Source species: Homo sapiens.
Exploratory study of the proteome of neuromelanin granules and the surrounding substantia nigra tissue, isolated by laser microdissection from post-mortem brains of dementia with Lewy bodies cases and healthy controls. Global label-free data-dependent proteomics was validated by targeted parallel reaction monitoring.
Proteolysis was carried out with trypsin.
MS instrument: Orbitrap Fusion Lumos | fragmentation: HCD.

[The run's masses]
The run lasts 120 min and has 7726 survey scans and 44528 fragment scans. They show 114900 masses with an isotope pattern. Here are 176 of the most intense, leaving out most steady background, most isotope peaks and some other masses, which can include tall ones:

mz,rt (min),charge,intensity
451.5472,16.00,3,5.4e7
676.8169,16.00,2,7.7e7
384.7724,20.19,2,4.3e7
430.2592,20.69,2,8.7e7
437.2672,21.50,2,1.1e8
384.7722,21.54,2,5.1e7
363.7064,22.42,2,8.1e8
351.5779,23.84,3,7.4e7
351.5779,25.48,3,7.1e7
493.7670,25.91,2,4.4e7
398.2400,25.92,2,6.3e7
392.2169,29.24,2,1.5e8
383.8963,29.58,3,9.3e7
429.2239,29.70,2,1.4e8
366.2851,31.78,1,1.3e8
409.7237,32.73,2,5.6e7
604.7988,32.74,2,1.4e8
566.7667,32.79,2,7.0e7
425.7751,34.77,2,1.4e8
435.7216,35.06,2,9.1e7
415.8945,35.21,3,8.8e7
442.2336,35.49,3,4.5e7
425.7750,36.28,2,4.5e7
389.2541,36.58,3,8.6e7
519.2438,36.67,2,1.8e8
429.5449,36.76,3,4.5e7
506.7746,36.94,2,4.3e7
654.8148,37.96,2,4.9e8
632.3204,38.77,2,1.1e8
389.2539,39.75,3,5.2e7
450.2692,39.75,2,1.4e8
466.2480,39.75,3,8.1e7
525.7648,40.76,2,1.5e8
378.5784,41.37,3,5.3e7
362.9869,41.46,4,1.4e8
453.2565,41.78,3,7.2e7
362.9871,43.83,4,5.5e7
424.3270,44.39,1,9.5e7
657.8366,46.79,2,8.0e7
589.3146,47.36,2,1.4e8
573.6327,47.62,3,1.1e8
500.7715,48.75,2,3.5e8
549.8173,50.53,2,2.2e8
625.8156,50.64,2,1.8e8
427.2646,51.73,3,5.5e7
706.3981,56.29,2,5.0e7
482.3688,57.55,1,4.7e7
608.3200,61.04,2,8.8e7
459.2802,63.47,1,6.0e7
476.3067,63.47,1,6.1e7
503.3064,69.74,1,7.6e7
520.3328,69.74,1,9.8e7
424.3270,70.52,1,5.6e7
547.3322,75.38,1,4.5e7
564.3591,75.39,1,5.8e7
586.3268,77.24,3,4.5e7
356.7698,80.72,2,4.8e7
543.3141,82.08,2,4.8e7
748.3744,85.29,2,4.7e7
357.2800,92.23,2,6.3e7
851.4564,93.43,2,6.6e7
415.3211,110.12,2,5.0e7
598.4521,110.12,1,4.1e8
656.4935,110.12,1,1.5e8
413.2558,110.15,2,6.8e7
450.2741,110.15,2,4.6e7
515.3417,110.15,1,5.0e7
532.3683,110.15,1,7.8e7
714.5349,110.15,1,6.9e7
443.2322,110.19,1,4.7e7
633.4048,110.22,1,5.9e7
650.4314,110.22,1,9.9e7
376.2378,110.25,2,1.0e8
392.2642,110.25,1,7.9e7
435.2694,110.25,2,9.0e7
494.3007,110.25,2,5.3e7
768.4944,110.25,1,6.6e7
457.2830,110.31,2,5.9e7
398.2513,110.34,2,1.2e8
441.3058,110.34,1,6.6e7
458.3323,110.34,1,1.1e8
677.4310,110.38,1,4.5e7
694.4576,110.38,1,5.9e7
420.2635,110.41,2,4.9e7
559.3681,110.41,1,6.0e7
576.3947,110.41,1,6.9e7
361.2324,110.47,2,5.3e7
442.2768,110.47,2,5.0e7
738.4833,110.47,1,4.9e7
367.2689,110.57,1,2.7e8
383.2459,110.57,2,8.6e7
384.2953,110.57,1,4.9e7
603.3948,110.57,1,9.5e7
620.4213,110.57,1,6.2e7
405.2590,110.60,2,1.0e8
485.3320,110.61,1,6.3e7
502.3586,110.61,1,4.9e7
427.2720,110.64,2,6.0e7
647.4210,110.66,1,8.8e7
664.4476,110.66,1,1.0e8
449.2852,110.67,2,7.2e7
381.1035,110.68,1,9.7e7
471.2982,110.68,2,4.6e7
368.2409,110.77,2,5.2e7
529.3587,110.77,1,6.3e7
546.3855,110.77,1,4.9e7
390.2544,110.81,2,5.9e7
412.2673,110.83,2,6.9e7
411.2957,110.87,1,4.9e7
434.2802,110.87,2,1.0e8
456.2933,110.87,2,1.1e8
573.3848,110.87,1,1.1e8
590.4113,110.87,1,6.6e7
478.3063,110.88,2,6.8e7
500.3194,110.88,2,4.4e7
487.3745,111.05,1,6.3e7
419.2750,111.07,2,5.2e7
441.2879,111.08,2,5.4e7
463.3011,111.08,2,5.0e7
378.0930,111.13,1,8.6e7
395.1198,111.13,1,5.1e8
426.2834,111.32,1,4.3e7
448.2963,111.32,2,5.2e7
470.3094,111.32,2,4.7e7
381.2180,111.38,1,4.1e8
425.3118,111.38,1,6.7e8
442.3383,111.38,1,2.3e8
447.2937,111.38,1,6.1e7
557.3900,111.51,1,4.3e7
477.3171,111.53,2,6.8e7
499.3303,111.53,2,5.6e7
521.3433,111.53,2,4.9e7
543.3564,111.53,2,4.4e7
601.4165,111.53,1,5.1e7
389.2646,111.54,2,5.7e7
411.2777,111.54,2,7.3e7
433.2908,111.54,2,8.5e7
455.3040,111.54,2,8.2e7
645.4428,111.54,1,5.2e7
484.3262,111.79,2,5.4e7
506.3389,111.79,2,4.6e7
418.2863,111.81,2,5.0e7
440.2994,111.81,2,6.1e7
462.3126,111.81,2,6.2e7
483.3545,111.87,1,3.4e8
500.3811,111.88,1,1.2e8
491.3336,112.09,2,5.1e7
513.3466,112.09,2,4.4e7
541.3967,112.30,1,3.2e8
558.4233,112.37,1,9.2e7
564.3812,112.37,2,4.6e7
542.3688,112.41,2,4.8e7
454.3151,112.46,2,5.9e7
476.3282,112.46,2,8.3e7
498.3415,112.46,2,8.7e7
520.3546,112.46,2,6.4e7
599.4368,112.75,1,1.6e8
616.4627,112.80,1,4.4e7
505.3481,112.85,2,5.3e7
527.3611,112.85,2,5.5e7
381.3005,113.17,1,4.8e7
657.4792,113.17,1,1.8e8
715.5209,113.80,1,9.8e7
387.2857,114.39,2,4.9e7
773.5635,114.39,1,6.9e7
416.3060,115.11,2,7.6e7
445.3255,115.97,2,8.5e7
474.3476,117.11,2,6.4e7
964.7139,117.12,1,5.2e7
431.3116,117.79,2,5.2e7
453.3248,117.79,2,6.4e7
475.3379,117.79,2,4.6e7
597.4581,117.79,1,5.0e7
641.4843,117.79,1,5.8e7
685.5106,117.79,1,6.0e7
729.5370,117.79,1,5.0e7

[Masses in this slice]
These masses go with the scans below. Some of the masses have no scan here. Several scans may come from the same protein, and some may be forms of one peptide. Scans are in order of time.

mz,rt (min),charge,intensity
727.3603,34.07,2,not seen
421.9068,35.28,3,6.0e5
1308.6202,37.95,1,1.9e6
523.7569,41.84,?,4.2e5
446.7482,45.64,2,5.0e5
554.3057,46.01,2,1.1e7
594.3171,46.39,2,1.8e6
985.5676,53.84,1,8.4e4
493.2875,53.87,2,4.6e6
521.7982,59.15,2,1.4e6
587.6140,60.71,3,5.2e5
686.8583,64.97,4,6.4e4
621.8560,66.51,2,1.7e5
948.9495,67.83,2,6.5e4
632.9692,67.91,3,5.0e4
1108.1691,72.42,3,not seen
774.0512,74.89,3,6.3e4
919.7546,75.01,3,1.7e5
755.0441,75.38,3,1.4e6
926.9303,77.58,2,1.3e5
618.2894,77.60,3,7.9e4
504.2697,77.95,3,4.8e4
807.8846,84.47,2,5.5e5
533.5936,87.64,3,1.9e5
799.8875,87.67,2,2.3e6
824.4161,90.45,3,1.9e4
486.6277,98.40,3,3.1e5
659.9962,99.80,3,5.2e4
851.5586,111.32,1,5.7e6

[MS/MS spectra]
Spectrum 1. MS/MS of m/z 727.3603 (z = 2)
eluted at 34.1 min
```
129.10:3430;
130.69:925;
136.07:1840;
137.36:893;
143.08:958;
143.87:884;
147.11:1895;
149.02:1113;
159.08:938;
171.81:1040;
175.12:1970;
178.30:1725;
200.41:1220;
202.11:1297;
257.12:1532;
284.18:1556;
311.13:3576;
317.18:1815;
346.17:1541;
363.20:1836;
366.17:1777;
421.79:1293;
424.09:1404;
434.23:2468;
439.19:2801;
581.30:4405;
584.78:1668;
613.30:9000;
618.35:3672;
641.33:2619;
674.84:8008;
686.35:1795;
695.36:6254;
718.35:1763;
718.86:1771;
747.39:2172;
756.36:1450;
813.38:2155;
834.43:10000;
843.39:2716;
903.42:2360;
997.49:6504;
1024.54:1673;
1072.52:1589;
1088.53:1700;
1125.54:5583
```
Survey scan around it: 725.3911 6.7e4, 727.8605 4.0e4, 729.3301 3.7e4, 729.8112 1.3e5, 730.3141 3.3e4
Ranked matches:
- LDHK[Carbamidomethyl]FDLM[Oxidation]YAK [medium, 75%]
From: Tubulin alpha-1A chain (TUBA1A, Q71U36) (or a close relative), if the peptide is right
Marked peaks:
147.11  y1 +K
641.33  y5
756.36  y6 +D
903.42  y7 +F
1088.53  y8 +K[Carbamidomethyl]
613.30  y9^2+ +H
366.17  b3 +LDH
813.38  b6 +K[Carbamidomethyl]FD
129.10  y1-H2O
1024.54  y8-CH4SO
581.30  y9-CH4SO^2+
695.36  precursor-CH4SO^2+
718.35  precursor-H2O^2+
136.07  imm(Y)
718.86  precursor-H2O^2+ M+1

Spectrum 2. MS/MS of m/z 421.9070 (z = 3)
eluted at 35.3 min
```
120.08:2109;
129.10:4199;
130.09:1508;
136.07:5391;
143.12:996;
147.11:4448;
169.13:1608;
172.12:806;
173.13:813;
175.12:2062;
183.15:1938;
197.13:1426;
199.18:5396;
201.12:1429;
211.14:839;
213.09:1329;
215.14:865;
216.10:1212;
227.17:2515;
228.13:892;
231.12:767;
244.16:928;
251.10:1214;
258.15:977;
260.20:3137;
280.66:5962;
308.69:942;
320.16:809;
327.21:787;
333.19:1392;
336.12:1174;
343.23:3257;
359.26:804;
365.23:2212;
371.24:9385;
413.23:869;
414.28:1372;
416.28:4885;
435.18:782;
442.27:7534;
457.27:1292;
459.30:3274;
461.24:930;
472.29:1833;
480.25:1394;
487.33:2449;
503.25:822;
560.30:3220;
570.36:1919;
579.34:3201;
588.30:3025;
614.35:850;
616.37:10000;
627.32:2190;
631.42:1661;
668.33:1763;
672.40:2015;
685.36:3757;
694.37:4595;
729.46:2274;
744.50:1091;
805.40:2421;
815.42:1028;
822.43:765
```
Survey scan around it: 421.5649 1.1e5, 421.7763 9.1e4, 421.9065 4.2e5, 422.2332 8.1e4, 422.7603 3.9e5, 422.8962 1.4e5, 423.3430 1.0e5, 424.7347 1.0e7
Ranked matches:
- RTIAQDYGVLK [high, 99%]
From: Peroxiredoxin-1 (PRDX1, Q06830)
Marked peaks:
147.11  y1 +K
260.20  y2 +L
359.26  y3 +V
416.28  y4 +G
579.34  y5 +Y
694.37  y6 +D
822.43  y7 +Q
258.15  b2 +RT
371.24  b3 +I
442.27  b4 +A
685.36  b6 +QD
129.10  y1-H2O
130.09  y1-NH3
805.40  y7-NH3
668.33  b6-NH3
414.28  a4
320.16  int. YGV
336.12  int. DYG
435.18  int. DYGV
136.07  imm(Y)

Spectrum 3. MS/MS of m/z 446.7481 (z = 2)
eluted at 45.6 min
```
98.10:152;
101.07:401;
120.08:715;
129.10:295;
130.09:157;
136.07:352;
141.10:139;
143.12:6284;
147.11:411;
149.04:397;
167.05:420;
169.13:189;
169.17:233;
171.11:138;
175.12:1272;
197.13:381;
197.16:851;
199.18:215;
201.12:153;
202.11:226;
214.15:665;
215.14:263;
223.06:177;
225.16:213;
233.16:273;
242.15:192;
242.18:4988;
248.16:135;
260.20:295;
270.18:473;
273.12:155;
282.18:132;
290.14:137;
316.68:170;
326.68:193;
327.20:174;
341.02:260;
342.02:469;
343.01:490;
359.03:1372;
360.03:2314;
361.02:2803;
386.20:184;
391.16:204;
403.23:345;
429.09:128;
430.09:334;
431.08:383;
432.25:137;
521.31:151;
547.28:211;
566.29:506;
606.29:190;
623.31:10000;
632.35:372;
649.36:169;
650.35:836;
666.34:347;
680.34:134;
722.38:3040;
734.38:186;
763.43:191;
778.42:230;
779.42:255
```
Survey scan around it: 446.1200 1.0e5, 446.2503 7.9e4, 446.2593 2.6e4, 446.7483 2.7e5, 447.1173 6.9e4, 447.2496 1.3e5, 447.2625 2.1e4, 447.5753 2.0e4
Ranked matches:
- [Carbamidomethyl]-LVGYLDR [fairly high, 85%]
From: Prosaposin (PSAP, P07602)
Marked peaks:
175.12  y1 +R
290.14  y2 +D
403.23  y3 +L
566.29  y4 +Y
623.31  y5 +G
722.38  y6 +V
171.11  b1 +[Carbamidomethyl]-L
270.18  b2 +V
327.20  b3 +G
273.12  y2-NH3
386.20  y3-NH3
606.29  y5-NH3
143.12  a1
242.18  a2
136.07  imm(Y)

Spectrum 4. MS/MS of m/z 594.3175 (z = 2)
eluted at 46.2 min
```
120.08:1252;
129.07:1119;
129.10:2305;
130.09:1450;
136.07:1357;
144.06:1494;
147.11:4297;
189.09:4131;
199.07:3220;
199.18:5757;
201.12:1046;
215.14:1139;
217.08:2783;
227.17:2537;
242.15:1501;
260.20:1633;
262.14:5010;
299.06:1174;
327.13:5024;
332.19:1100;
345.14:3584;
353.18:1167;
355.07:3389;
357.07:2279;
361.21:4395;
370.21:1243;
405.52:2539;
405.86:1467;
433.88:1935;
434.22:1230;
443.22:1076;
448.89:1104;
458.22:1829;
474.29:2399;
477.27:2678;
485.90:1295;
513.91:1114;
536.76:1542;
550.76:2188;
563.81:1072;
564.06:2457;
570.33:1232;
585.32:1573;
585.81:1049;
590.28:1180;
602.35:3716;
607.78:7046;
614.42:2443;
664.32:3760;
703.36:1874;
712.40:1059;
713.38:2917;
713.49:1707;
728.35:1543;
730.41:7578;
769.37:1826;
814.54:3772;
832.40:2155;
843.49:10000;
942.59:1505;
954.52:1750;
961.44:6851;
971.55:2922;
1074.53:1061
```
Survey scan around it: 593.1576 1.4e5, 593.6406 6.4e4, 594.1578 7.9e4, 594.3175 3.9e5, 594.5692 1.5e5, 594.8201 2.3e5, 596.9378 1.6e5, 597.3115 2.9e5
Ranked matches:
- DTQLQQIVDK [high, 99%]
From: Calcineurin subunit B type 1 (PPP3R1, P63098)
Marked peaks:
147.11  y1 +K
262.14  y2 +D
361.21  y3 +V
474.29  y4 +I
602.35  y5 +Q
730.41  y6 +Q
843.49  y7 +L
971.55  y8 +Q
217.08  b2 +DT
345.14  b3 +Q
458.22  b4 +L
129.10  y1-H2O
130.09  y1-NH3
712.40  y6-H2O
713.38  y6-NH3
954.52  y8-NH3
477.27  y8-H2O^2+
199.07  b2-H2O
327.13  b3-H2O
189.09  a2
242.15  int. QL
370.21  int. QLQ

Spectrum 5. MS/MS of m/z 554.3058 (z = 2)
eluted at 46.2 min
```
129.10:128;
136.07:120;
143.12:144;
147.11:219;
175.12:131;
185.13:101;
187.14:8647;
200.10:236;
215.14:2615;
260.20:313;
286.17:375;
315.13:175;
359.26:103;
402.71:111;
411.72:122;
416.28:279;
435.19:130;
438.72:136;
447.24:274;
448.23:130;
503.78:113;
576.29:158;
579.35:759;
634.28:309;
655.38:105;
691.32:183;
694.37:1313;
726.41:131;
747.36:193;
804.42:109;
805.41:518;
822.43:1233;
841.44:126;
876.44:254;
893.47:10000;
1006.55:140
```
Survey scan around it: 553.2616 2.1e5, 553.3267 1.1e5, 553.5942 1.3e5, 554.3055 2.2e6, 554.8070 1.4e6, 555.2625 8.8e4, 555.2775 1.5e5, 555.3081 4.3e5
Relative to scan 2, the neutral mass is about 156.10 Da lighter. The peaks in common include that scan's y1, y2, y3, y4, y5, y6 and y7. Shifted by that mass: that scan's b3 to 215.14 (b2 here), b4 to 286.17 (b3 here).
Ranked matches:
- TIAQDYGVLK [high, 99%]
From: Peroxiredoxin-1 (PRDX1, Q06830)
Marked peaks:
147.11  y1 +K
260.20  y2 +L
359.26  y3 +V
416.28  y4 +G
579.35  y5 +Y
694.37  y6 +D
822.43  y7 +Q
411.72  y7^2+
893.47  y8 +A
447.24  y8^2+
1006.55  y9 +I
503.78  y9^2+
215.14  b2 +TI
286.17  b3 +A
129.10  y1-H2O
804.42  y7-H2O
805.41  y7-NH3
402.71  y7-H2O^2+
876.44  y8-NH3
438.72  y8-NH3^2+
187.14  a2
185.13  int. IA
200.10  int. AQ
315.13  int. AQD
435.19  int. DYGV
136.07  imm(Y)

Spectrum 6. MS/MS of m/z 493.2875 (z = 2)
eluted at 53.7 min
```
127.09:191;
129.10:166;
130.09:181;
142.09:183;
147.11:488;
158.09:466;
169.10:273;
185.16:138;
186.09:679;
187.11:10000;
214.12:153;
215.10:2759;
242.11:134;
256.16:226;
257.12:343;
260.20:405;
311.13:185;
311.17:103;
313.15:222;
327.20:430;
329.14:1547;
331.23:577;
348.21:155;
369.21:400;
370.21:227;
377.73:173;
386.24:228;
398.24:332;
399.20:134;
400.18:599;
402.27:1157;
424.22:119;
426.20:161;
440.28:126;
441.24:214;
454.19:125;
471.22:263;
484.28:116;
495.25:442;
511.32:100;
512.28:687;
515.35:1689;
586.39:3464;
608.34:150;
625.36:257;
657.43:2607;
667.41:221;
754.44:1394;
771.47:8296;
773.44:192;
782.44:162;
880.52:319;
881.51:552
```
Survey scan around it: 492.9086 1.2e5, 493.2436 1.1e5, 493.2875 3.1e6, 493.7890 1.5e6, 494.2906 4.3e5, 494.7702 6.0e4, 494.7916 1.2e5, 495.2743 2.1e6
Ranked matches:
- DVNAAIAAIK [high, 99%]
From: Tubulin alpha-4A chain (TUBA4A, P68366)
Marked peaks:
147.11  y1 +K
260.20  y2 +I
331.23  y3 +A
402.27  y4 +A
515.35  y5 +I
586.39  y6 +A
657.43  y7 +A
771.47  y8 +N
386.24  y8^2+
215.10  b2 +DV
329.14  b3 +N
400.18  b4 +A
471.22  b5 +A
129.10  y1-H2O
130.09  y1-NH3
754.44  y8-NH3
377.73  y8-NH3^2+
311.13  b3-H2O
454.19  b5-NH3
187.11  a2
484.28  precursor-H2O^2+
158.09  int. NA-CO
186.09  int. NA
214.12  int. VN
256.16  int. AAI
257.12  int. NAA
327.20  int. AAIA
370.21  int. NAAI

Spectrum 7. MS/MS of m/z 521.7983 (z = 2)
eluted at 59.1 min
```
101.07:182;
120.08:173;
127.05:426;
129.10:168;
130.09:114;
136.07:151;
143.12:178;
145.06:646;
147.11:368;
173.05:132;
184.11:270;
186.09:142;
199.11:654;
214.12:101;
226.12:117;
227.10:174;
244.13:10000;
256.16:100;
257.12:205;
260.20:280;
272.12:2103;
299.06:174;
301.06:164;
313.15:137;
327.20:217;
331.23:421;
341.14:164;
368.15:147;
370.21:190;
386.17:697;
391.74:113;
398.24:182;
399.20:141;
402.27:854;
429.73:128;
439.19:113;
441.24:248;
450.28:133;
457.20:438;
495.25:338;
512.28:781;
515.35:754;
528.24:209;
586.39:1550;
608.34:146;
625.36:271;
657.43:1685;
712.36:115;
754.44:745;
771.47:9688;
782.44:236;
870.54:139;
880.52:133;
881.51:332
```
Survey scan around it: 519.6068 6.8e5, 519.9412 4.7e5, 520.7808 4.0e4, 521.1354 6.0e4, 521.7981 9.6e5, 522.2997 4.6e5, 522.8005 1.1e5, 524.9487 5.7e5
Against scan 6, the neutral mass is about 57.02 Da heavier. Shared peaks include scan 6's y1, y2, y3, y4, y5, y6, y7 and y8. Shifted by that mass: scan 6's b2 to 272.12, b3 to 386.17, b4 to 457.20, b5 to 528.24.
Ranked matches:
- [Carbamidomethyl]-DVNAAIAAIK [medium, 70%]
- D[Carbamidomethyl]VNAAIAAIK [very low, 20%]
Positional isomers that this scan does not fully resolve.
From: Tubulin alpha-4A chain (TUBA4A, P68366)
Marked peaks (first sequence):
147.11  y1 +K
260.20  y2 +I
331.23  y3 +A
402.27  y4 +A
515.35  y5 +I
586.39  y6 +A
657.43  y7 +A
771.47  y8 +N
870.54  y9 +V
173.05  b1 +[Carbamidomethyl]-D
272.12  b2 +V
386.17  b3 +N
457.20  b4 +A
528.24  b5 +A
712.36  b7 +IA
129.10  y1-H2O
130.09  y1-NH3
754.44  y8-NH3
368.15  b3-H2O
439.19  b4-H2O
145.06  a1
244.13  a2
186.09  int. NA
214.12  int. VN
256.16  int. AAI
257.12  int. NAA
327.20  int. AAIA
370.21  int. NAAI

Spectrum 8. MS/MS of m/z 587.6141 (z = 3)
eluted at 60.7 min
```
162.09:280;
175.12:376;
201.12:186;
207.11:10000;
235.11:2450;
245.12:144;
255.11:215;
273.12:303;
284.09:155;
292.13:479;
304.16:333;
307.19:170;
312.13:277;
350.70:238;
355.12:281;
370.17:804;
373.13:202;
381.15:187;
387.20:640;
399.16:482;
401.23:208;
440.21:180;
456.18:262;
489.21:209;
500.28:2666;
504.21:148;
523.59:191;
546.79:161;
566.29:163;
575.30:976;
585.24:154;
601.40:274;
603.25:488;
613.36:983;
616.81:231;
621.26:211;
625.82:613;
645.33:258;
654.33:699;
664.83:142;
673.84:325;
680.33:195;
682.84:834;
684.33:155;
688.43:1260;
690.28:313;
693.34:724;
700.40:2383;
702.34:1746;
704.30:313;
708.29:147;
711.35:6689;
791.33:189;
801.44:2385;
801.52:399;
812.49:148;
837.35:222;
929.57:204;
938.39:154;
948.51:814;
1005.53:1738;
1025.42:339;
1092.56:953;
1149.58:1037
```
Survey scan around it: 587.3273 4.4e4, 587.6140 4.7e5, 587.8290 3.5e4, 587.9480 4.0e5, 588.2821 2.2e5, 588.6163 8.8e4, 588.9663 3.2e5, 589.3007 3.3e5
Ranked matches: no reliable match

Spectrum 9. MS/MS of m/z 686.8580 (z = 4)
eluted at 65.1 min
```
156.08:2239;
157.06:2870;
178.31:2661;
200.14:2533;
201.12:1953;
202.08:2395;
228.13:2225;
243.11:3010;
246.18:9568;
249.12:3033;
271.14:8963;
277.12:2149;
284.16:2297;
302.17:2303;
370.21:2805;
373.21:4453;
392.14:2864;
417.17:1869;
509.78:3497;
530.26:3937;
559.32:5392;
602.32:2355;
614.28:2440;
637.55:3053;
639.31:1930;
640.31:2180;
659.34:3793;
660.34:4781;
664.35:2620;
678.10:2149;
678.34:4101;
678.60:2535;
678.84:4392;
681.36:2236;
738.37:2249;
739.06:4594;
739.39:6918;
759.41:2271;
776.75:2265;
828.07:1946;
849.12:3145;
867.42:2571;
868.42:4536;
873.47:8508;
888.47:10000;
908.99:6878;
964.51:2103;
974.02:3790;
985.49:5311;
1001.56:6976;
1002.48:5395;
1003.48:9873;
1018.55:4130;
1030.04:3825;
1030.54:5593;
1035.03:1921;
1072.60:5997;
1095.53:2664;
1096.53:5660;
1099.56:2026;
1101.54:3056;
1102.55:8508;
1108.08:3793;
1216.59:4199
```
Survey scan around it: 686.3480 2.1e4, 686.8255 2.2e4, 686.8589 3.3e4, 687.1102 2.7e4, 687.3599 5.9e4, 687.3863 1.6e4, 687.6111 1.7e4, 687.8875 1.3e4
Ranked matches:
- [Carbamidomethyl]-GSTNLGVNQAGFTLHSAIYAARPDVK [very low, 35%]
From: Alpha-adducin (ADD1, P35611), if the peptide is right
Marked peaks:
246.18  y2 +VK
664.35  y12^2+
873.47  y16^2+
908.99  y17^2+ +A
1030.04  y19^2+ +NQ
1108.08  y21^2+ +GV
739.06  y21^3+
776.75  y22^3+ +L
202.08  b2 +[Carbamidomethyl]-GS
417.17  b4 +TN
530.26  b5 +L
370.21  y7-NH3^2+
964.51  y18-NH3^2+
1099.56  y21-NH3^2+
271.14  int. GVN
739.39  y21^3+ M+1
1030.54  y19^2+ M+1

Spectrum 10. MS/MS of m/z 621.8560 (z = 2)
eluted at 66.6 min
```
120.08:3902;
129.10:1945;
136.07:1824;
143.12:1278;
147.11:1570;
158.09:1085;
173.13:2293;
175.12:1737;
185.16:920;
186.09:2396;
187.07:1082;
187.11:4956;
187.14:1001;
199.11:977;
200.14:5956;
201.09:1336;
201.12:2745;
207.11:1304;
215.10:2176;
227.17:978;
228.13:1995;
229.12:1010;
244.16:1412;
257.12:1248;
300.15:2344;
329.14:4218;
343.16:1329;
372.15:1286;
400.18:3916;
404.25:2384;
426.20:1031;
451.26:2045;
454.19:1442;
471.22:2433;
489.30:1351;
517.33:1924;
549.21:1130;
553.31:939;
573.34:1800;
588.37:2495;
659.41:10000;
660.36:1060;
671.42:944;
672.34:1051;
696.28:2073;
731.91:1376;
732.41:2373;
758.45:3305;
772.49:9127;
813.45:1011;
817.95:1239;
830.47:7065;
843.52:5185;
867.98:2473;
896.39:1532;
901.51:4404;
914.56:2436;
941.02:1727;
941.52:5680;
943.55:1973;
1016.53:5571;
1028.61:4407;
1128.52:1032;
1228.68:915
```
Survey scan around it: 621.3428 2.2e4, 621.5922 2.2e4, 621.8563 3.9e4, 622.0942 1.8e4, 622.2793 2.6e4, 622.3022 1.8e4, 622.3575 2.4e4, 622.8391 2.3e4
Compared with scan 6, the neutral mass is about 257.14 Da heavier. The peaks in common include scan 6's b2, b3, b4, b5 and y1. Moved by the same mass: scan 6's y2 to 517.33 (y4 here), y3 to 588.37 (y5 here), y4 to 659.41 (y6 here), y5 to 772.49 (y7 here), y6 to 843.52 (y8 here).
Ranked matches:
- DVNAAIAAIK[Formyl]TK [fairly high, 90%]
From: Tubulin alpha-4A chain (TUBA4A, P68366)
Marked peaks:
147.11  y1 +K
404.25  y3 +K[Formyl]T
517.33  y4 +I
588.37  y5 +A
659.41  y6 +A
772.49  y7 +I
843.52  y8 +A
914.56  y9 +A
1028.61  y10 +N
215.10  b2 +DV
329.14  b3 +N
400.18  b4 +A
471.22  b5 +A
129.10  y1-H2O
454.19  b5-NH3
187.11  a2
257.12  int. NAA

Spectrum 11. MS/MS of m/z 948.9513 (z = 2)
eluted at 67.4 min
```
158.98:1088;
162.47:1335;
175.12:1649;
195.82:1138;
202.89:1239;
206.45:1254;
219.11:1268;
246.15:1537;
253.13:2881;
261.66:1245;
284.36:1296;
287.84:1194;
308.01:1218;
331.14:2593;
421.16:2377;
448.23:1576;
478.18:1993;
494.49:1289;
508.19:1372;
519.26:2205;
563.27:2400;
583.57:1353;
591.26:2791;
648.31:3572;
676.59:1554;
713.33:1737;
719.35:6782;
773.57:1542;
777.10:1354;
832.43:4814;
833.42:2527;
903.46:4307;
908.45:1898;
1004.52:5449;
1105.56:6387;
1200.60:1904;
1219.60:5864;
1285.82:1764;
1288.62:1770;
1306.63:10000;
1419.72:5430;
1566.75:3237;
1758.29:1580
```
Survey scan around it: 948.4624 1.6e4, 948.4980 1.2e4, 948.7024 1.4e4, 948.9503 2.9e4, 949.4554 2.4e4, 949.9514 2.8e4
Ranked matches:
- AVC[Carbamidomethyl]M[Oxidation]LSNTTAIAEAW[Oxidation]AR [fairly high, 90%]
From: Tubulin alpha-1A chain (TUBA1A, Q71U36) (or a close relative)
Marked peaks:
175.12  y1 +R
246.15  y2 +A
448.23  y3 +W[Oxidation]
519.26  y4 +A
648.31  y5 +E
719.35  y6 +A
832.43  y7 +I
903.46  y8 +A
1004.52  y9 +T
1105.56  y10 +T
1219.60  y11 +N
1306.63  y12 +S
1419.72  y13 +L
1566.75  y14 +M[Oxidation]
331.14  b3 +AVC[Carbamidomethyl]
478.18  b4 +M[Oxidation]
591.26  b5 +L
1288.62  y12-H2O
563.27  a5
421.16  int. C[Carbamidomethyl]M[Oxidation]L
508.19  int. C[Carbamidomethyl]M[Oxidation]LS

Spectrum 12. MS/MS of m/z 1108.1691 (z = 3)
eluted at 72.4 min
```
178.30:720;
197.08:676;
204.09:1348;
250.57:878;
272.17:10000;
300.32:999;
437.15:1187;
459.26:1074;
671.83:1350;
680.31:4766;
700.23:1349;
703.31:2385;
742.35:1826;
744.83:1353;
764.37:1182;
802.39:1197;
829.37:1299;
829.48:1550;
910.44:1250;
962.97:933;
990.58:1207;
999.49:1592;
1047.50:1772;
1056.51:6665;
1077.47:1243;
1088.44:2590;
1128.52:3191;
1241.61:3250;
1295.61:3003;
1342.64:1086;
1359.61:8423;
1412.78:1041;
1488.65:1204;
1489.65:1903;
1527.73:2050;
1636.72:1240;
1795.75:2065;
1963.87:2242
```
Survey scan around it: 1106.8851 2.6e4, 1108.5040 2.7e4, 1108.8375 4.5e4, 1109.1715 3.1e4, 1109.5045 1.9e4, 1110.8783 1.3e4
Ranked matches:
- AYHEQLSVAEITNAC[Carbamidomethyl]FEPANQM[Oxidation]VK[Formyl]C[Carbamidomethyl]DPR [low, 40%]
From: Tubulin alpha-1A chain (TUBA1A, Q71U36) (or a close relative), if the peptide is right
Marked peaks:
272.17  y2 +PR
703.31  y5 +K[Formyl]C[Carbamidomethyl]D
802.39  y6 +V
1077.47  y8 +QM[Oxidation]
1359.61  y11 +PAN
680.31  y11^2+
1488.65  y12 +E
744.83  y12^2+
1795.75  y14 +C[Carbamidomethyl]F
742.35  b6
829.37  b7 +S
999.49  b9 +VA
1128.52  b10 +E
1241.61  b11 +I
1342.64  b12 +T
671.83  b12^2+
1527.73  b14 +NA
764.37  b14^2+
1963.87  b17 +C[Carbamidomethyl]FE
1295.61  y11-CH4SO
910.44  b8-H2O
437.15  int. C[Carbamidomethyl]FE
1489.65  y12 M+1

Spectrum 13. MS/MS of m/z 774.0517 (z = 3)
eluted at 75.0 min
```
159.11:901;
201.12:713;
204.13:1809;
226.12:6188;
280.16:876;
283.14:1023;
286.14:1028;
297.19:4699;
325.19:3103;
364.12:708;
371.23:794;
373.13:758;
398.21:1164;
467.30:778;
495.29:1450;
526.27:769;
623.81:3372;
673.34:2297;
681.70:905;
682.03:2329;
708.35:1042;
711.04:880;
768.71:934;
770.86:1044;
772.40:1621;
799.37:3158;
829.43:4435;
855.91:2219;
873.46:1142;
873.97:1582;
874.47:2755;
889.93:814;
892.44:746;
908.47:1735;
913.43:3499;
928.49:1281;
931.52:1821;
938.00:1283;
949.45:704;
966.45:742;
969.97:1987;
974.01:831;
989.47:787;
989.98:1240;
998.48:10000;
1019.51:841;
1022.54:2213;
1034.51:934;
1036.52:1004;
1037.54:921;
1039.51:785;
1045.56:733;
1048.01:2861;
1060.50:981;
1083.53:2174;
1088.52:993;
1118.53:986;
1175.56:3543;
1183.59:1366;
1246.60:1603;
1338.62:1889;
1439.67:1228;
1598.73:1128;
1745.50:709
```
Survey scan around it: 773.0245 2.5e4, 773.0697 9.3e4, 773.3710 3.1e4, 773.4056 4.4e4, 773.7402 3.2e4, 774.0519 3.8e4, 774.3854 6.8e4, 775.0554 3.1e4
Ranked matches:
- GPAVGIDLGTTYSC[Carbamidomethyl]VGVFQH[Carbamidomethyl]GK [medium, 70%]
From: Heat shock cognate 71 kDa protein (HSPA8, P11142), if the peptide is right
Marked peaks:
204.13  y2 +GK
398.21  y3 +H[Carbamidomethyl]
526.27  y4 +Q
673.34  y5 +F
772.40  y6 +V
829.43  y7 +G
928.49  y8 +V
1088.52  y9 +C[Carbamidomethyl]
1175.56  y10 +S
1338.62  y11 +Y
1439.67  y12 +T
770.86  y13^2+ +T
799.37  y14^2+ +G
855.91  y15^2+ +L
913.43  y16^2+ +D
969.97  y17^2+ +I
998.48  y18^2+ +G
1048.01  y19^2+ +V
1083.53  y20^2+ +A
226.12  b3 +GPA
325.19  b4 +V
495.29  b6 +GI
989.47  y18-H2O^2+
989.98  y18-NH3^2+
1039.51  y19-NH3^2+
297.19  a4
286.14  int. GID

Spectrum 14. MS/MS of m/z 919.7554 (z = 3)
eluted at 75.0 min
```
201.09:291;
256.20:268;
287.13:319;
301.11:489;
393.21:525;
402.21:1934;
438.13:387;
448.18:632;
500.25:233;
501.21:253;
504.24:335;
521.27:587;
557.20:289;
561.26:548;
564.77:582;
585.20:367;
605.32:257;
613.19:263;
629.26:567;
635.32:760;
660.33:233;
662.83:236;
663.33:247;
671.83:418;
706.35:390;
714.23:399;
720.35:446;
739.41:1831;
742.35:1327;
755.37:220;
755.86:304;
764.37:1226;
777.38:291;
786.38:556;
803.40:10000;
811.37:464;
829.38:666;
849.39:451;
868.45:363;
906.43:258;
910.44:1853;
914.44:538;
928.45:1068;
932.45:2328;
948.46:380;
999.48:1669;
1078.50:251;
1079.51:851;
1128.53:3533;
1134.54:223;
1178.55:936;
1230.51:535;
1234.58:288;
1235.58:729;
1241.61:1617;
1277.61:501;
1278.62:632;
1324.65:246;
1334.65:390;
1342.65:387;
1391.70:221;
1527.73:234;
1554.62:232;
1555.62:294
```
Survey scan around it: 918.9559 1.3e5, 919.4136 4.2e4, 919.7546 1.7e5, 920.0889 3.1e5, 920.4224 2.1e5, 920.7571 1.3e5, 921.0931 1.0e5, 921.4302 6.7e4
Ranked matches:
- AYHEQLSVAEITNAC[Trioxidation]FEPANQM[Oxidation]VK [fairly high, 90%]
From: Tubulin alpha-1A chain (TUBA1A, Q71U36) (or a close relative)
Marked peaks:
393.21  y3 +M[Oxidation]VK
521.27  y4 +Q
635.32  y5 +N
706.35  y6 +A
803.40  y7 +P
402.21  y7^2+
932.45  y8 +E
1079.51  y9 +F
1230.51  y10 +C[Trioxidation]
501.21  b4
629.26  b5 +Q
742.35  b6 +L
829.38  b7 +S
928.45  b8 +V
999.48  b9 +A
500.25  b9^2+
1128.53  b10 +E
564.77  b10^2+
1241.61  b11 +I
1342.65  b12 +T
671.83  b12^2+
1527.73  b14 +NA
764.37  b14^2+
504.24  y4-NH3
739.41  y7-CH4SO
786.38  y7-NH3
868.45  y8-CH4SO
914.44  y8-H2O
811.37  b7-H2O
910.44  b8-H2O
1324.65  b12-H2O
662.83  b12-H2O^2+
755.37  b14-H2O^2+
755.86  b14-NH3^2+
201.09  int. AE
287.13  int. TNA
438.13  int. TNAC[Trioxidation]
663.33  b12-H2O^2+ M+1

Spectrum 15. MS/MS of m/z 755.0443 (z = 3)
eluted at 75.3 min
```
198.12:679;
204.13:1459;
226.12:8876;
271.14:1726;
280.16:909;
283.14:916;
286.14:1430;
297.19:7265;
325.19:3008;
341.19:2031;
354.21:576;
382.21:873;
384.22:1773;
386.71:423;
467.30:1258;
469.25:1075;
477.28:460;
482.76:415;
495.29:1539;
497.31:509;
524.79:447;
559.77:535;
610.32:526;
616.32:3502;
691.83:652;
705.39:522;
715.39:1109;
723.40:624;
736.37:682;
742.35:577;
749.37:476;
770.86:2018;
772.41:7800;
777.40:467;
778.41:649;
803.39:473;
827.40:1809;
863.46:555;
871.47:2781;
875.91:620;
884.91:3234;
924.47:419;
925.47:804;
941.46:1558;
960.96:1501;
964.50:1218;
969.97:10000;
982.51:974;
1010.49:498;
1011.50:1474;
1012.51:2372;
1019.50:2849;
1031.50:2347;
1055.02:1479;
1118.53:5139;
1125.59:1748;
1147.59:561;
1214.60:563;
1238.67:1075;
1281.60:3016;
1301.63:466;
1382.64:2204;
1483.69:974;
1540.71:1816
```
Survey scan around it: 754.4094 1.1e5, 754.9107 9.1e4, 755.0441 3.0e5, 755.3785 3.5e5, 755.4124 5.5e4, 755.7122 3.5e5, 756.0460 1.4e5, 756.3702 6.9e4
Ranked matches:
- GPAVGIDLGTTYSC[Carbamidomethyl]VGVFQHGK [high, 99%]
From: Heat shock cognate 71 kDa protein (HSPA8, P11142)
Marked peaks:
204.13  y2 +GK
341.19  y3 +H
469.25  y4 +Q
616.32  y5 +F
715.39  y6 +V
772.41  y7 +G
386.71  y7^2+
871.47  y8 +V
1031.50  y9 +C[Carbamidomethyl]
1118.53  y10 +S
559.77  y10^2+
1281.60  y11 +Y
1382.64  y12 +T
691.83  y12^2+
1483.69  y13 +T
742.35  y13^2+
1540.71  y14 +G
770.86  y14^2+
827.40  y15^2+ +L
884.91  y16^2+ +D
941.46  y17^2+ +I
969.97  y18^2+ +G
1019.50  y19^2+ +V
1055.02  y20^2+ +A
226.12  b3 +GPA
325.19  b4 +V
382.21  b5 +G
495.29  b6 +I
610.32  b7 +D
723.40  b8 +L
982.51  b11 +GTT
875.91  y16-H2O^2+
960.96  y18-H2O^2+
1010.49  y19-H2O^2+
477.28  b6-H2O
705.39  b8-H2O
863.46  b10-H2O
964.50  b11-H2O
1214.60  b13-H2O
198.12  a3
297.19  a4
354.21  a5
467.30  a6
749.37  precursor-NH3^3+
286.14  int. GID

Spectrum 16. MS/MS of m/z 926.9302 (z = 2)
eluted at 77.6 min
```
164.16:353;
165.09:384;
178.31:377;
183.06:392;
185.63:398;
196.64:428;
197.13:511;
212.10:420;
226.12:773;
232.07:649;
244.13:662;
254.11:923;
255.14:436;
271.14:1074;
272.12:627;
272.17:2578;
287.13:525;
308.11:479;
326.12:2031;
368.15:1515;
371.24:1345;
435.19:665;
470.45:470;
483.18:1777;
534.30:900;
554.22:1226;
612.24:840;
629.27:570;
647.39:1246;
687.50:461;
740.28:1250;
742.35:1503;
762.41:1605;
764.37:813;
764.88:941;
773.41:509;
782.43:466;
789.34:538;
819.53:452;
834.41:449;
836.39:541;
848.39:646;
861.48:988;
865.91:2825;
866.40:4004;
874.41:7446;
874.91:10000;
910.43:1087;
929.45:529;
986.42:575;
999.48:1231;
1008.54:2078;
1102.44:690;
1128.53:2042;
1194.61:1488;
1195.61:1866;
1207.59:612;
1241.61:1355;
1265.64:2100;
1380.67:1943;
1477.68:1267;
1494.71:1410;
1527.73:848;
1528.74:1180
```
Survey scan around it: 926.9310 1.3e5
Against scan 14, this peptide measures about 904.40 Da lighter. Recurring here: that scan's b5, b6, b9, b10, b11, b14 and b14^2+. Moved by the same mass: scan 14's y10 to 326.12 (y2 here).
Ranked matches:
- AYHEQLSVAEITNAC[Carbamidomethyl]F [fairly high, 90%]
From: Tubulin alpha-1A chain (TUBA1A, Q71U36) (or a close relative)
Marked peaks:
326.12  y2 +C[Carbamidomethyl]F
612.24  y5 +TNA
629.27  b5
742.35  b6 +L
999.48  b9 +SVA
1128.53  b10 +E
1241.61  b11 +I
1527.73  b14 +TNA
764.37  b14^2+
308.11  y2-H2O
910.43  b8-H2O
764.88  b14^2+ M+1
1528.74  b14 M+1

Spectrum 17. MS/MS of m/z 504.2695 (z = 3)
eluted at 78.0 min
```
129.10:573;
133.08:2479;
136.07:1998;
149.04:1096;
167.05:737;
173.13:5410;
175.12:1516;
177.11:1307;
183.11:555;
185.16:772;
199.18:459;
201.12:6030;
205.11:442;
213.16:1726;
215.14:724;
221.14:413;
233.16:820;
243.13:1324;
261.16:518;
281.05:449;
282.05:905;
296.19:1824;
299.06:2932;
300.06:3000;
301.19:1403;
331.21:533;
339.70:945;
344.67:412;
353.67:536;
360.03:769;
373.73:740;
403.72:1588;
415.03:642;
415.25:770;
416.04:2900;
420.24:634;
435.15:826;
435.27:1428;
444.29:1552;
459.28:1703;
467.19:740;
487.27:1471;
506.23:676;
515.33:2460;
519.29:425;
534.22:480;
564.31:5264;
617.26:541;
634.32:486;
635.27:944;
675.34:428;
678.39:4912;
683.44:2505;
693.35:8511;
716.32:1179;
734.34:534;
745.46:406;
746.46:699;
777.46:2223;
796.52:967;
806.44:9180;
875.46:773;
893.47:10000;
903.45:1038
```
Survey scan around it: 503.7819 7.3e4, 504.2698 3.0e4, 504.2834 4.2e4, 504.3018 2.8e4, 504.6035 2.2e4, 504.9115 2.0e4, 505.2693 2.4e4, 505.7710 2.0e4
Ranked matches:
- TVTAM[Oxidation]DVVYALK[Formyl]R [fairly high, 90%]
From: Histone H4 (H4C1, P62805)
Marked peaks:
175.12  y1 +R
331.21  y2 +K[Formyl]
444.29  y3 +L
515.33  y4 +A
678.39  y5 +Y
339.70  y5^2+
777.46  y6 +V
201.12  b2 +TV
635.27  b6
734.34  b7 +V
487.27  y8-H2O^2+
183.11  b2-H2O
617.26  b6-H2O
716.32  b7-H2O
173.13  a2
435.15  int. TAM[Oxidation]D
136.07  imm(Y)

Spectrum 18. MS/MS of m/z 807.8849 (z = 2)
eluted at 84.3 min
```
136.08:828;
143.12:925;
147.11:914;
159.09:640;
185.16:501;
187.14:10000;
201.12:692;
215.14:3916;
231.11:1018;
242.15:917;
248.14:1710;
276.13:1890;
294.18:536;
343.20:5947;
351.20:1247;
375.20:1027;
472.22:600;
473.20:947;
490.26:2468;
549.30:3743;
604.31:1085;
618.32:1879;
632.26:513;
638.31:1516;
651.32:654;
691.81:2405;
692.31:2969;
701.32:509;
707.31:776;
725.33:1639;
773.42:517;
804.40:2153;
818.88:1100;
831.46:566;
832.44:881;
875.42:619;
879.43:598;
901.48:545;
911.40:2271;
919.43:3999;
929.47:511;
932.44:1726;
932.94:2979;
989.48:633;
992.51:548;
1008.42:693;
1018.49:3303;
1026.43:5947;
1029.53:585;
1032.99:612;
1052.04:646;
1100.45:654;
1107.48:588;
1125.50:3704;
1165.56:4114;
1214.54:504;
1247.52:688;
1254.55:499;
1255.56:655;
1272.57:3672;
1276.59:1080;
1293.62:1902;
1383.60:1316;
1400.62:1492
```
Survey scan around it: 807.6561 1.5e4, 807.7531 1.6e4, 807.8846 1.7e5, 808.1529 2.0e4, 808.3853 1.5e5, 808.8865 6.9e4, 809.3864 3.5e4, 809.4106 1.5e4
Ranked matches:
- TIQFVDW[Oxidation]C[Carbamidomethyl]PTGFK [low, 55%]
- TIQFVDWC[Carbamidomethyl]P[Oxidation]TGFK [very low, 20%]
Positional isomers that this scan does not fully resolve.
From: Tubulin alpha-1A chain (TUBA1A, Q71U36) (or a close relative), if the peptide is right
Marked peaks (first sequence):
147.11  y1 +K
294.18  y2 +F
351.20  y3 +G
549.30  y5 +PT
911.40  y7 +W[Oxidation]C[Carbamidomethyl]
1026.43  y8 +D
1125.50  y9 +V
1272.57  y10 +F
1400.62  y11 +Q
215.14  b2 +TI
343.20  b3 +Q
490.26  b4 +F
1008.42  y8-H2O
1107.48  y9-H2O
1254.55  y10-H2O
1383.60  y11-NH3
691.81  y11-H2O^2+
187.14  a2
242.15  int. IQ
248.14  int. QF-CO
276.13  int. QF
375.20  int. QFV
159.09  imm(W)
692.31  y11-H2O^2+ M+1
1255.56  y10-H2O M+1

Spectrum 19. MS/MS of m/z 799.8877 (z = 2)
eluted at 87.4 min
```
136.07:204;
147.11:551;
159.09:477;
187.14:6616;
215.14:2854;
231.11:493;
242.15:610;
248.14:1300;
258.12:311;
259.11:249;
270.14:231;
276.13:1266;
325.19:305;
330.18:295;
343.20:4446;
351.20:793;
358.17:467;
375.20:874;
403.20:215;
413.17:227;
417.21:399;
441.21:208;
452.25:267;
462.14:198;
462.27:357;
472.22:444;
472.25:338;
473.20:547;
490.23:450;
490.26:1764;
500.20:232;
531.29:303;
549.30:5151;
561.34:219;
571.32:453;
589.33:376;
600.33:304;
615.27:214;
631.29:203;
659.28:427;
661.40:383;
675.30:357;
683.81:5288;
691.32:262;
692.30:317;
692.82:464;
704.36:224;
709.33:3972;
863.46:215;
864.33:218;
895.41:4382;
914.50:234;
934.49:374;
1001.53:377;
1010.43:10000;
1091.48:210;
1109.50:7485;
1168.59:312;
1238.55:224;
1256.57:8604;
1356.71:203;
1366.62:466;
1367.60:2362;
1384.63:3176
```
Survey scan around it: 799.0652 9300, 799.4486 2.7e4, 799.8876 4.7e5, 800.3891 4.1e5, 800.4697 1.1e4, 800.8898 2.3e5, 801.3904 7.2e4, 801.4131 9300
Ranked matches:
- TIQFVDWC[Carbamidomethyl]PTGFK [high, 99%]
From: Tubulin alpha-1A chain (TUBA1A, Q71U36) (or a close relative)
Marked peaks:
147.11  y1 +K
351.20  y3 +GF
452.25  y4 +T
549.30  y5 +P
709.33  y6 +C[Carbamidomethyl]
895.41  y7 +W
1010.43  y8 +D
1109.50  y9 +V
1256.57  y10 +F
1384.63  y11 +Q
692.82  y11^2+
215.14  b2 +TI
343.20  b3 +Q
490.26  b4 +F
589.33  b5 +V
704.36  b6 +D
531.29  y5-H2O
691.32  y6-H2O
692.30  y6-NH3
1238.55  y10-H2O
1366.62  y11-H2O
1367.60  y11-NH3
683.81  y11-H2O^2+
325.19  b3-H2O
472.25  b4-H2O
571.32  b5-H2O
187.14  a2
462.27  a4
561.34  a5
242.15  int. IQ
248.14  int. QF-CO
276.13  int. QF
375.20  int. QFV
403.20  int. PTGF
462.14  int. DWC[Carbamidomethyl]
490.23  int. QFVD
159.09  imm(W)

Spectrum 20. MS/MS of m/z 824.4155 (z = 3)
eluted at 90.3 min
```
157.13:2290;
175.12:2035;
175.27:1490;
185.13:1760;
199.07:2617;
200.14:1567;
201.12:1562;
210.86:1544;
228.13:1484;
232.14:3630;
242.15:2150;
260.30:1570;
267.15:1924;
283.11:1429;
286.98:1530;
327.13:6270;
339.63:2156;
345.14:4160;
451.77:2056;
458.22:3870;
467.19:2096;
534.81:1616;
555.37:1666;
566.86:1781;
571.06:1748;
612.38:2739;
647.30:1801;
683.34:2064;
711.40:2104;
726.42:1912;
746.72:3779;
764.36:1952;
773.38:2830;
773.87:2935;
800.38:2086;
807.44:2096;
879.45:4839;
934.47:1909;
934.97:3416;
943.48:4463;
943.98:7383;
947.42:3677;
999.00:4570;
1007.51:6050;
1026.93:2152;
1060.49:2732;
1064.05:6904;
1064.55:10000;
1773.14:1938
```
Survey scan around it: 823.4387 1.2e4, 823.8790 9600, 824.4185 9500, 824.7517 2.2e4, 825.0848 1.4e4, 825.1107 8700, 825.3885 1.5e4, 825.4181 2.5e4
Ranked matches:
- DTQLQQIVDK[Formyl]TIINADKDGDGR [very low, 30%]
From: Calcineurin subunit B type 1 (PPP3R1, P63098), if the peptide is right
Marked peaks:
175.12  y1 +R
232.14  y2 +G
947.42  y9
1060.49  y10 +I
773.38  y14^2+
879.45  y16^2+ +IV
943.48  y17^2+ +Q
1007.51  y18^2+ +Q
1064.05  y19^2+ +L
345.14  b3 +DTQ
458.22  b4 +L
764.36  y14-H2O^2+
934.47  y17-H2O^2+
934.97  y17-NH3^2+
999.00  y18-NH3^2+
199.07  b2-H2O
327.13  b3-H2O
200.14  int. IN-CO
228.13  int. IN
242.15  int. QL
943.98  y17^2+ M+1
1064.55  y19^2+ M+1

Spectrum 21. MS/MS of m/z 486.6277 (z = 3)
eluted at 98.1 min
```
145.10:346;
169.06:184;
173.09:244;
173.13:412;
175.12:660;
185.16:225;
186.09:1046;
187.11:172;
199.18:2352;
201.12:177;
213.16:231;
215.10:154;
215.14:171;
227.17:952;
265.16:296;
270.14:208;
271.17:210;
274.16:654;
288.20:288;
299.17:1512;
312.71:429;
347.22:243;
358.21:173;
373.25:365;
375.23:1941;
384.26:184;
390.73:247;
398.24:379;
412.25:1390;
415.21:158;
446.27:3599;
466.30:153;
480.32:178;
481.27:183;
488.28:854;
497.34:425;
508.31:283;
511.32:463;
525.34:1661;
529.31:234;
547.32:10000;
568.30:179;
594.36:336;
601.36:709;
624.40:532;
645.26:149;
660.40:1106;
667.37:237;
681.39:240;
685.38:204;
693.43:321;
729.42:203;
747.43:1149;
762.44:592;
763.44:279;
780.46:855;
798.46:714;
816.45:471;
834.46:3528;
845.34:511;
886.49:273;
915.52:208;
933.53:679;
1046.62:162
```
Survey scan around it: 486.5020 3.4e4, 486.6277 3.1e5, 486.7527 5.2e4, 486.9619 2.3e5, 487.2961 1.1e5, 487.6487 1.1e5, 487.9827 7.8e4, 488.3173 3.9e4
Ranked matches:
- LIGQIVSSITASLR [high, 99%]
From: Tubulin alpha-1A chain (TUBA1A, Q71U36) (or a close relative)
Marked peaks:
175.12  y1 +R
288.20  y2 +L
375.23  y3 +S
446.27  y4 +A
547.32  y5 +T
274.16  y5^2+
660.40  y6 +I
747.43  y7 +S
834.46  y8 +S
933.53  y9 +V
1046.62  y10 +I
227.17  b2 +LI
412.25  b4 +GQ
525.34  b5 +I
624.40  b6 +V
271.17  y2-NH3
358.21  y3-NH3
529.31  y5-H2O
265.16  y5-H2O^2+
729.42  y7-H2O
816.45  y8-H2O
915.52  y9-H2O
508.31  b5-NH3
693.43  b7-H2O
780.46  b8-H2O
199.18  a2
384.26  a4
497.34  a5
145.10  int. TA-CO
173.09  int. TA
173.13  int. SI-CO
185.16  int. IV-CO
186.09  int. GQ
187.11  int. VS
201.12  int. SI
213.16  int. IV
215.14  int. IT
299.17  int. IGQ
398.24  int. GQIV

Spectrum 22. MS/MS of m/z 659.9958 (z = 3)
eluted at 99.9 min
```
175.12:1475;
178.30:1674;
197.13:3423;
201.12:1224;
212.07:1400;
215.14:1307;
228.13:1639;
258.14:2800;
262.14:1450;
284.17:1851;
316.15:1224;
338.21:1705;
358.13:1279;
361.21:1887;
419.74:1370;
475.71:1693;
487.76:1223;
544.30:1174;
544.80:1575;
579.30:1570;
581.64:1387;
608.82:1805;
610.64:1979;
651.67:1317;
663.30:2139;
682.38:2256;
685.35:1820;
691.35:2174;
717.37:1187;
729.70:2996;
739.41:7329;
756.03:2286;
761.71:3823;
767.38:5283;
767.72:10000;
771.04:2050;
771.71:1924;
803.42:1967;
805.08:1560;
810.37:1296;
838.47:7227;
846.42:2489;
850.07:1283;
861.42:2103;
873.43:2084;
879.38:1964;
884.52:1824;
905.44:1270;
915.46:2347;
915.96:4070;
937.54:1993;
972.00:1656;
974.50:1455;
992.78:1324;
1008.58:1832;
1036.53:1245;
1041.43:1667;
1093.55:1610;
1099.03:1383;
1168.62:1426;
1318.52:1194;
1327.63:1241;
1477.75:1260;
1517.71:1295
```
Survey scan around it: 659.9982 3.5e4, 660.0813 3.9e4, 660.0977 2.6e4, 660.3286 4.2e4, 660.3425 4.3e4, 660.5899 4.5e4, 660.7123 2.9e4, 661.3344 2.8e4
Ranked matches:
- [Carbamidomethyl]-ISFEEFC[Carbamidomethyl]AVVGGLDIHK [medium, 70%]
From: Calcineurin subunit B type 1 (PPP3R1, P63098), if the peptide is right
Marked peaks:
284.17  y2 +HK
682.38  y6
739.41  y7 +G
838.47  y8 +V
419.74  y8^2+
937.54  y9 +V
1008.58  y10 +A
1168.62  y11 +C[Carbamidomethyl]
258.14  b2 +[Carbamidomethyl]-IS
663.30  b5 +FEE
810.37  b6 +F
1041.43  b8 +C[Carbamidomethyl]A
361.21  y7-H2O^2+
228.13  int. GGL

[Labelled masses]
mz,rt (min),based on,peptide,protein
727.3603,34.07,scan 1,LDHK[Carbamidomethyl]FDLM[Oxidation]YAK (uncertain),"TUBA1A (or a close relative), if the peptide is right"
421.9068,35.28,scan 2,RTIAQDYGVLK,PRDX1
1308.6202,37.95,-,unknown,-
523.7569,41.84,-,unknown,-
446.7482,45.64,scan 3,[Carbamidomethyl]-LVGYLDR,PSAP
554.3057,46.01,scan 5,TIAQDYGVLK,PRDX1
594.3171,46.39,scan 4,DTQLQQIVDK,PPP3R1
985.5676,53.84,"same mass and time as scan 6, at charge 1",DVNAAIAAIK,TUBA4A
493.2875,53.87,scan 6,DVNAAIAAIK,TUBA4A
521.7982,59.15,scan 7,[Carbamidomethyl]-DVNAAIAAIK (site uncertain),TUBA4A
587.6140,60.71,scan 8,unknown,-
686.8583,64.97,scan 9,[Carbamidomethyl]-GSTNLGVNQAGFTLHSAIYAARPDVK (only a guess),"ADD1, if the peptide is right"
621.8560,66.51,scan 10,DVNAAIAAIK[Formyl]TK,TUBA4A
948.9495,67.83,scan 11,AVC[Carbamidomethyl]M[Oxidation]LSNTTAIAEAW[Oxidation]AR,TUBA1A (or a close relative)
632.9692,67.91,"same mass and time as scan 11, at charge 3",AVC[Carbamidomethyl]M[Oxidation]LSNTTAIAEAW[Oxidation]AR,TUBA1A (or a close relative)
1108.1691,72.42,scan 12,AYHEQLSVAEITNAC[Carbamidomethyl]FEPANQM[Oxidation]VK[Formyl]C[Carbamidomethyl]DPR (only a guess),"TUBA1A (or a close relative), if the peptide is right"
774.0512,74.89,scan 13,GPAVGIDLGTTYSC[Carbamidomethyl]VGVFQH[Carbamidomethyl]GK (uncertain),"HSPA8, if the peptide is right"
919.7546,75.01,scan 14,AYHEQLSVAEITNAC[Trioxidation]FEPANQM[Oxidation]VK,TUBA1A (or a close relative)
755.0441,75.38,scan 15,GPAVGIDLGTTYSC[Carbamidomethyl]VGVFQHGK,HSPA8
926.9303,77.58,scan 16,AYHEQLSVAEITNAC[Carbamidomethyl]F,TUBA1A (or a close relative)
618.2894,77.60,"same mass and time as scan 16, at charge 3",AYHEQLSVAEITNAC[Carbamidomethyl]F,TUBA1A (or a close relative)
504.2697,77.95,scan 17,TVTAM[Oxidation]DVVYALK[Formyl]R,H4C1
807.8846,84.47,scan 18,TIQFVDW[Oxidation]C[Carbamidomethyl]PTGFK (uncertain),"TUBA1A (or a close relative), if the peptide is right"
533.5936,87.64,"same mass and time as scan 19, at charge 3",TIQFVDWC[Carbamidomethyl]PTGFK,TUBA1A (or a close relative)
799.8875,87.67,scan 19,TIQFVDWC[Carbamidomethyl]PTGFK,TUBA1A (or a close relative)
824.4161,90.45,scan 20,DTQLQQIVDK[Formyl]TIINADKDGDGR (only a guess),"PPP3R1, if the peptide is right"
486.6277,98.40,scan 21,LIGQIVSSITASLR,TUBA1A (or a close relative)
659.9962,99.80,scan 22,[Carbamidomethyl]-ISFEEFC[Carbamidomethyl]AVVGGLDIHK (uncertain),"PPP3R1, if the peptide is right"
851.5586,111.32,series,"probably a PEG-type polymer or detergent, one of a series with steps of C2H4O",-

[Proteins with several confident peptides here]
- Scans 2 and 5: 2 peptides of Peroxiredoxin-1 (PRDX1, Q06830). These scans cover residues 110-120 of its 199 residues.
- Scans 6, 7 and 10: 2 peptides of Tubulin alpha-4A chain (TUBA4A, P68366). These scans cover residues 327-338 of its 448 residues.
- Scans 11, 14, 16, 19 and 21: 5 peptides of Tubulin alpha-1A chain (TUBA1A, Q71U36). These scans cover residues 230-243, 281-304, 340-352 and 374-390 of its 451 residues. Each could also come from a close relative. Scans 1, 12 and 18 may belong here too.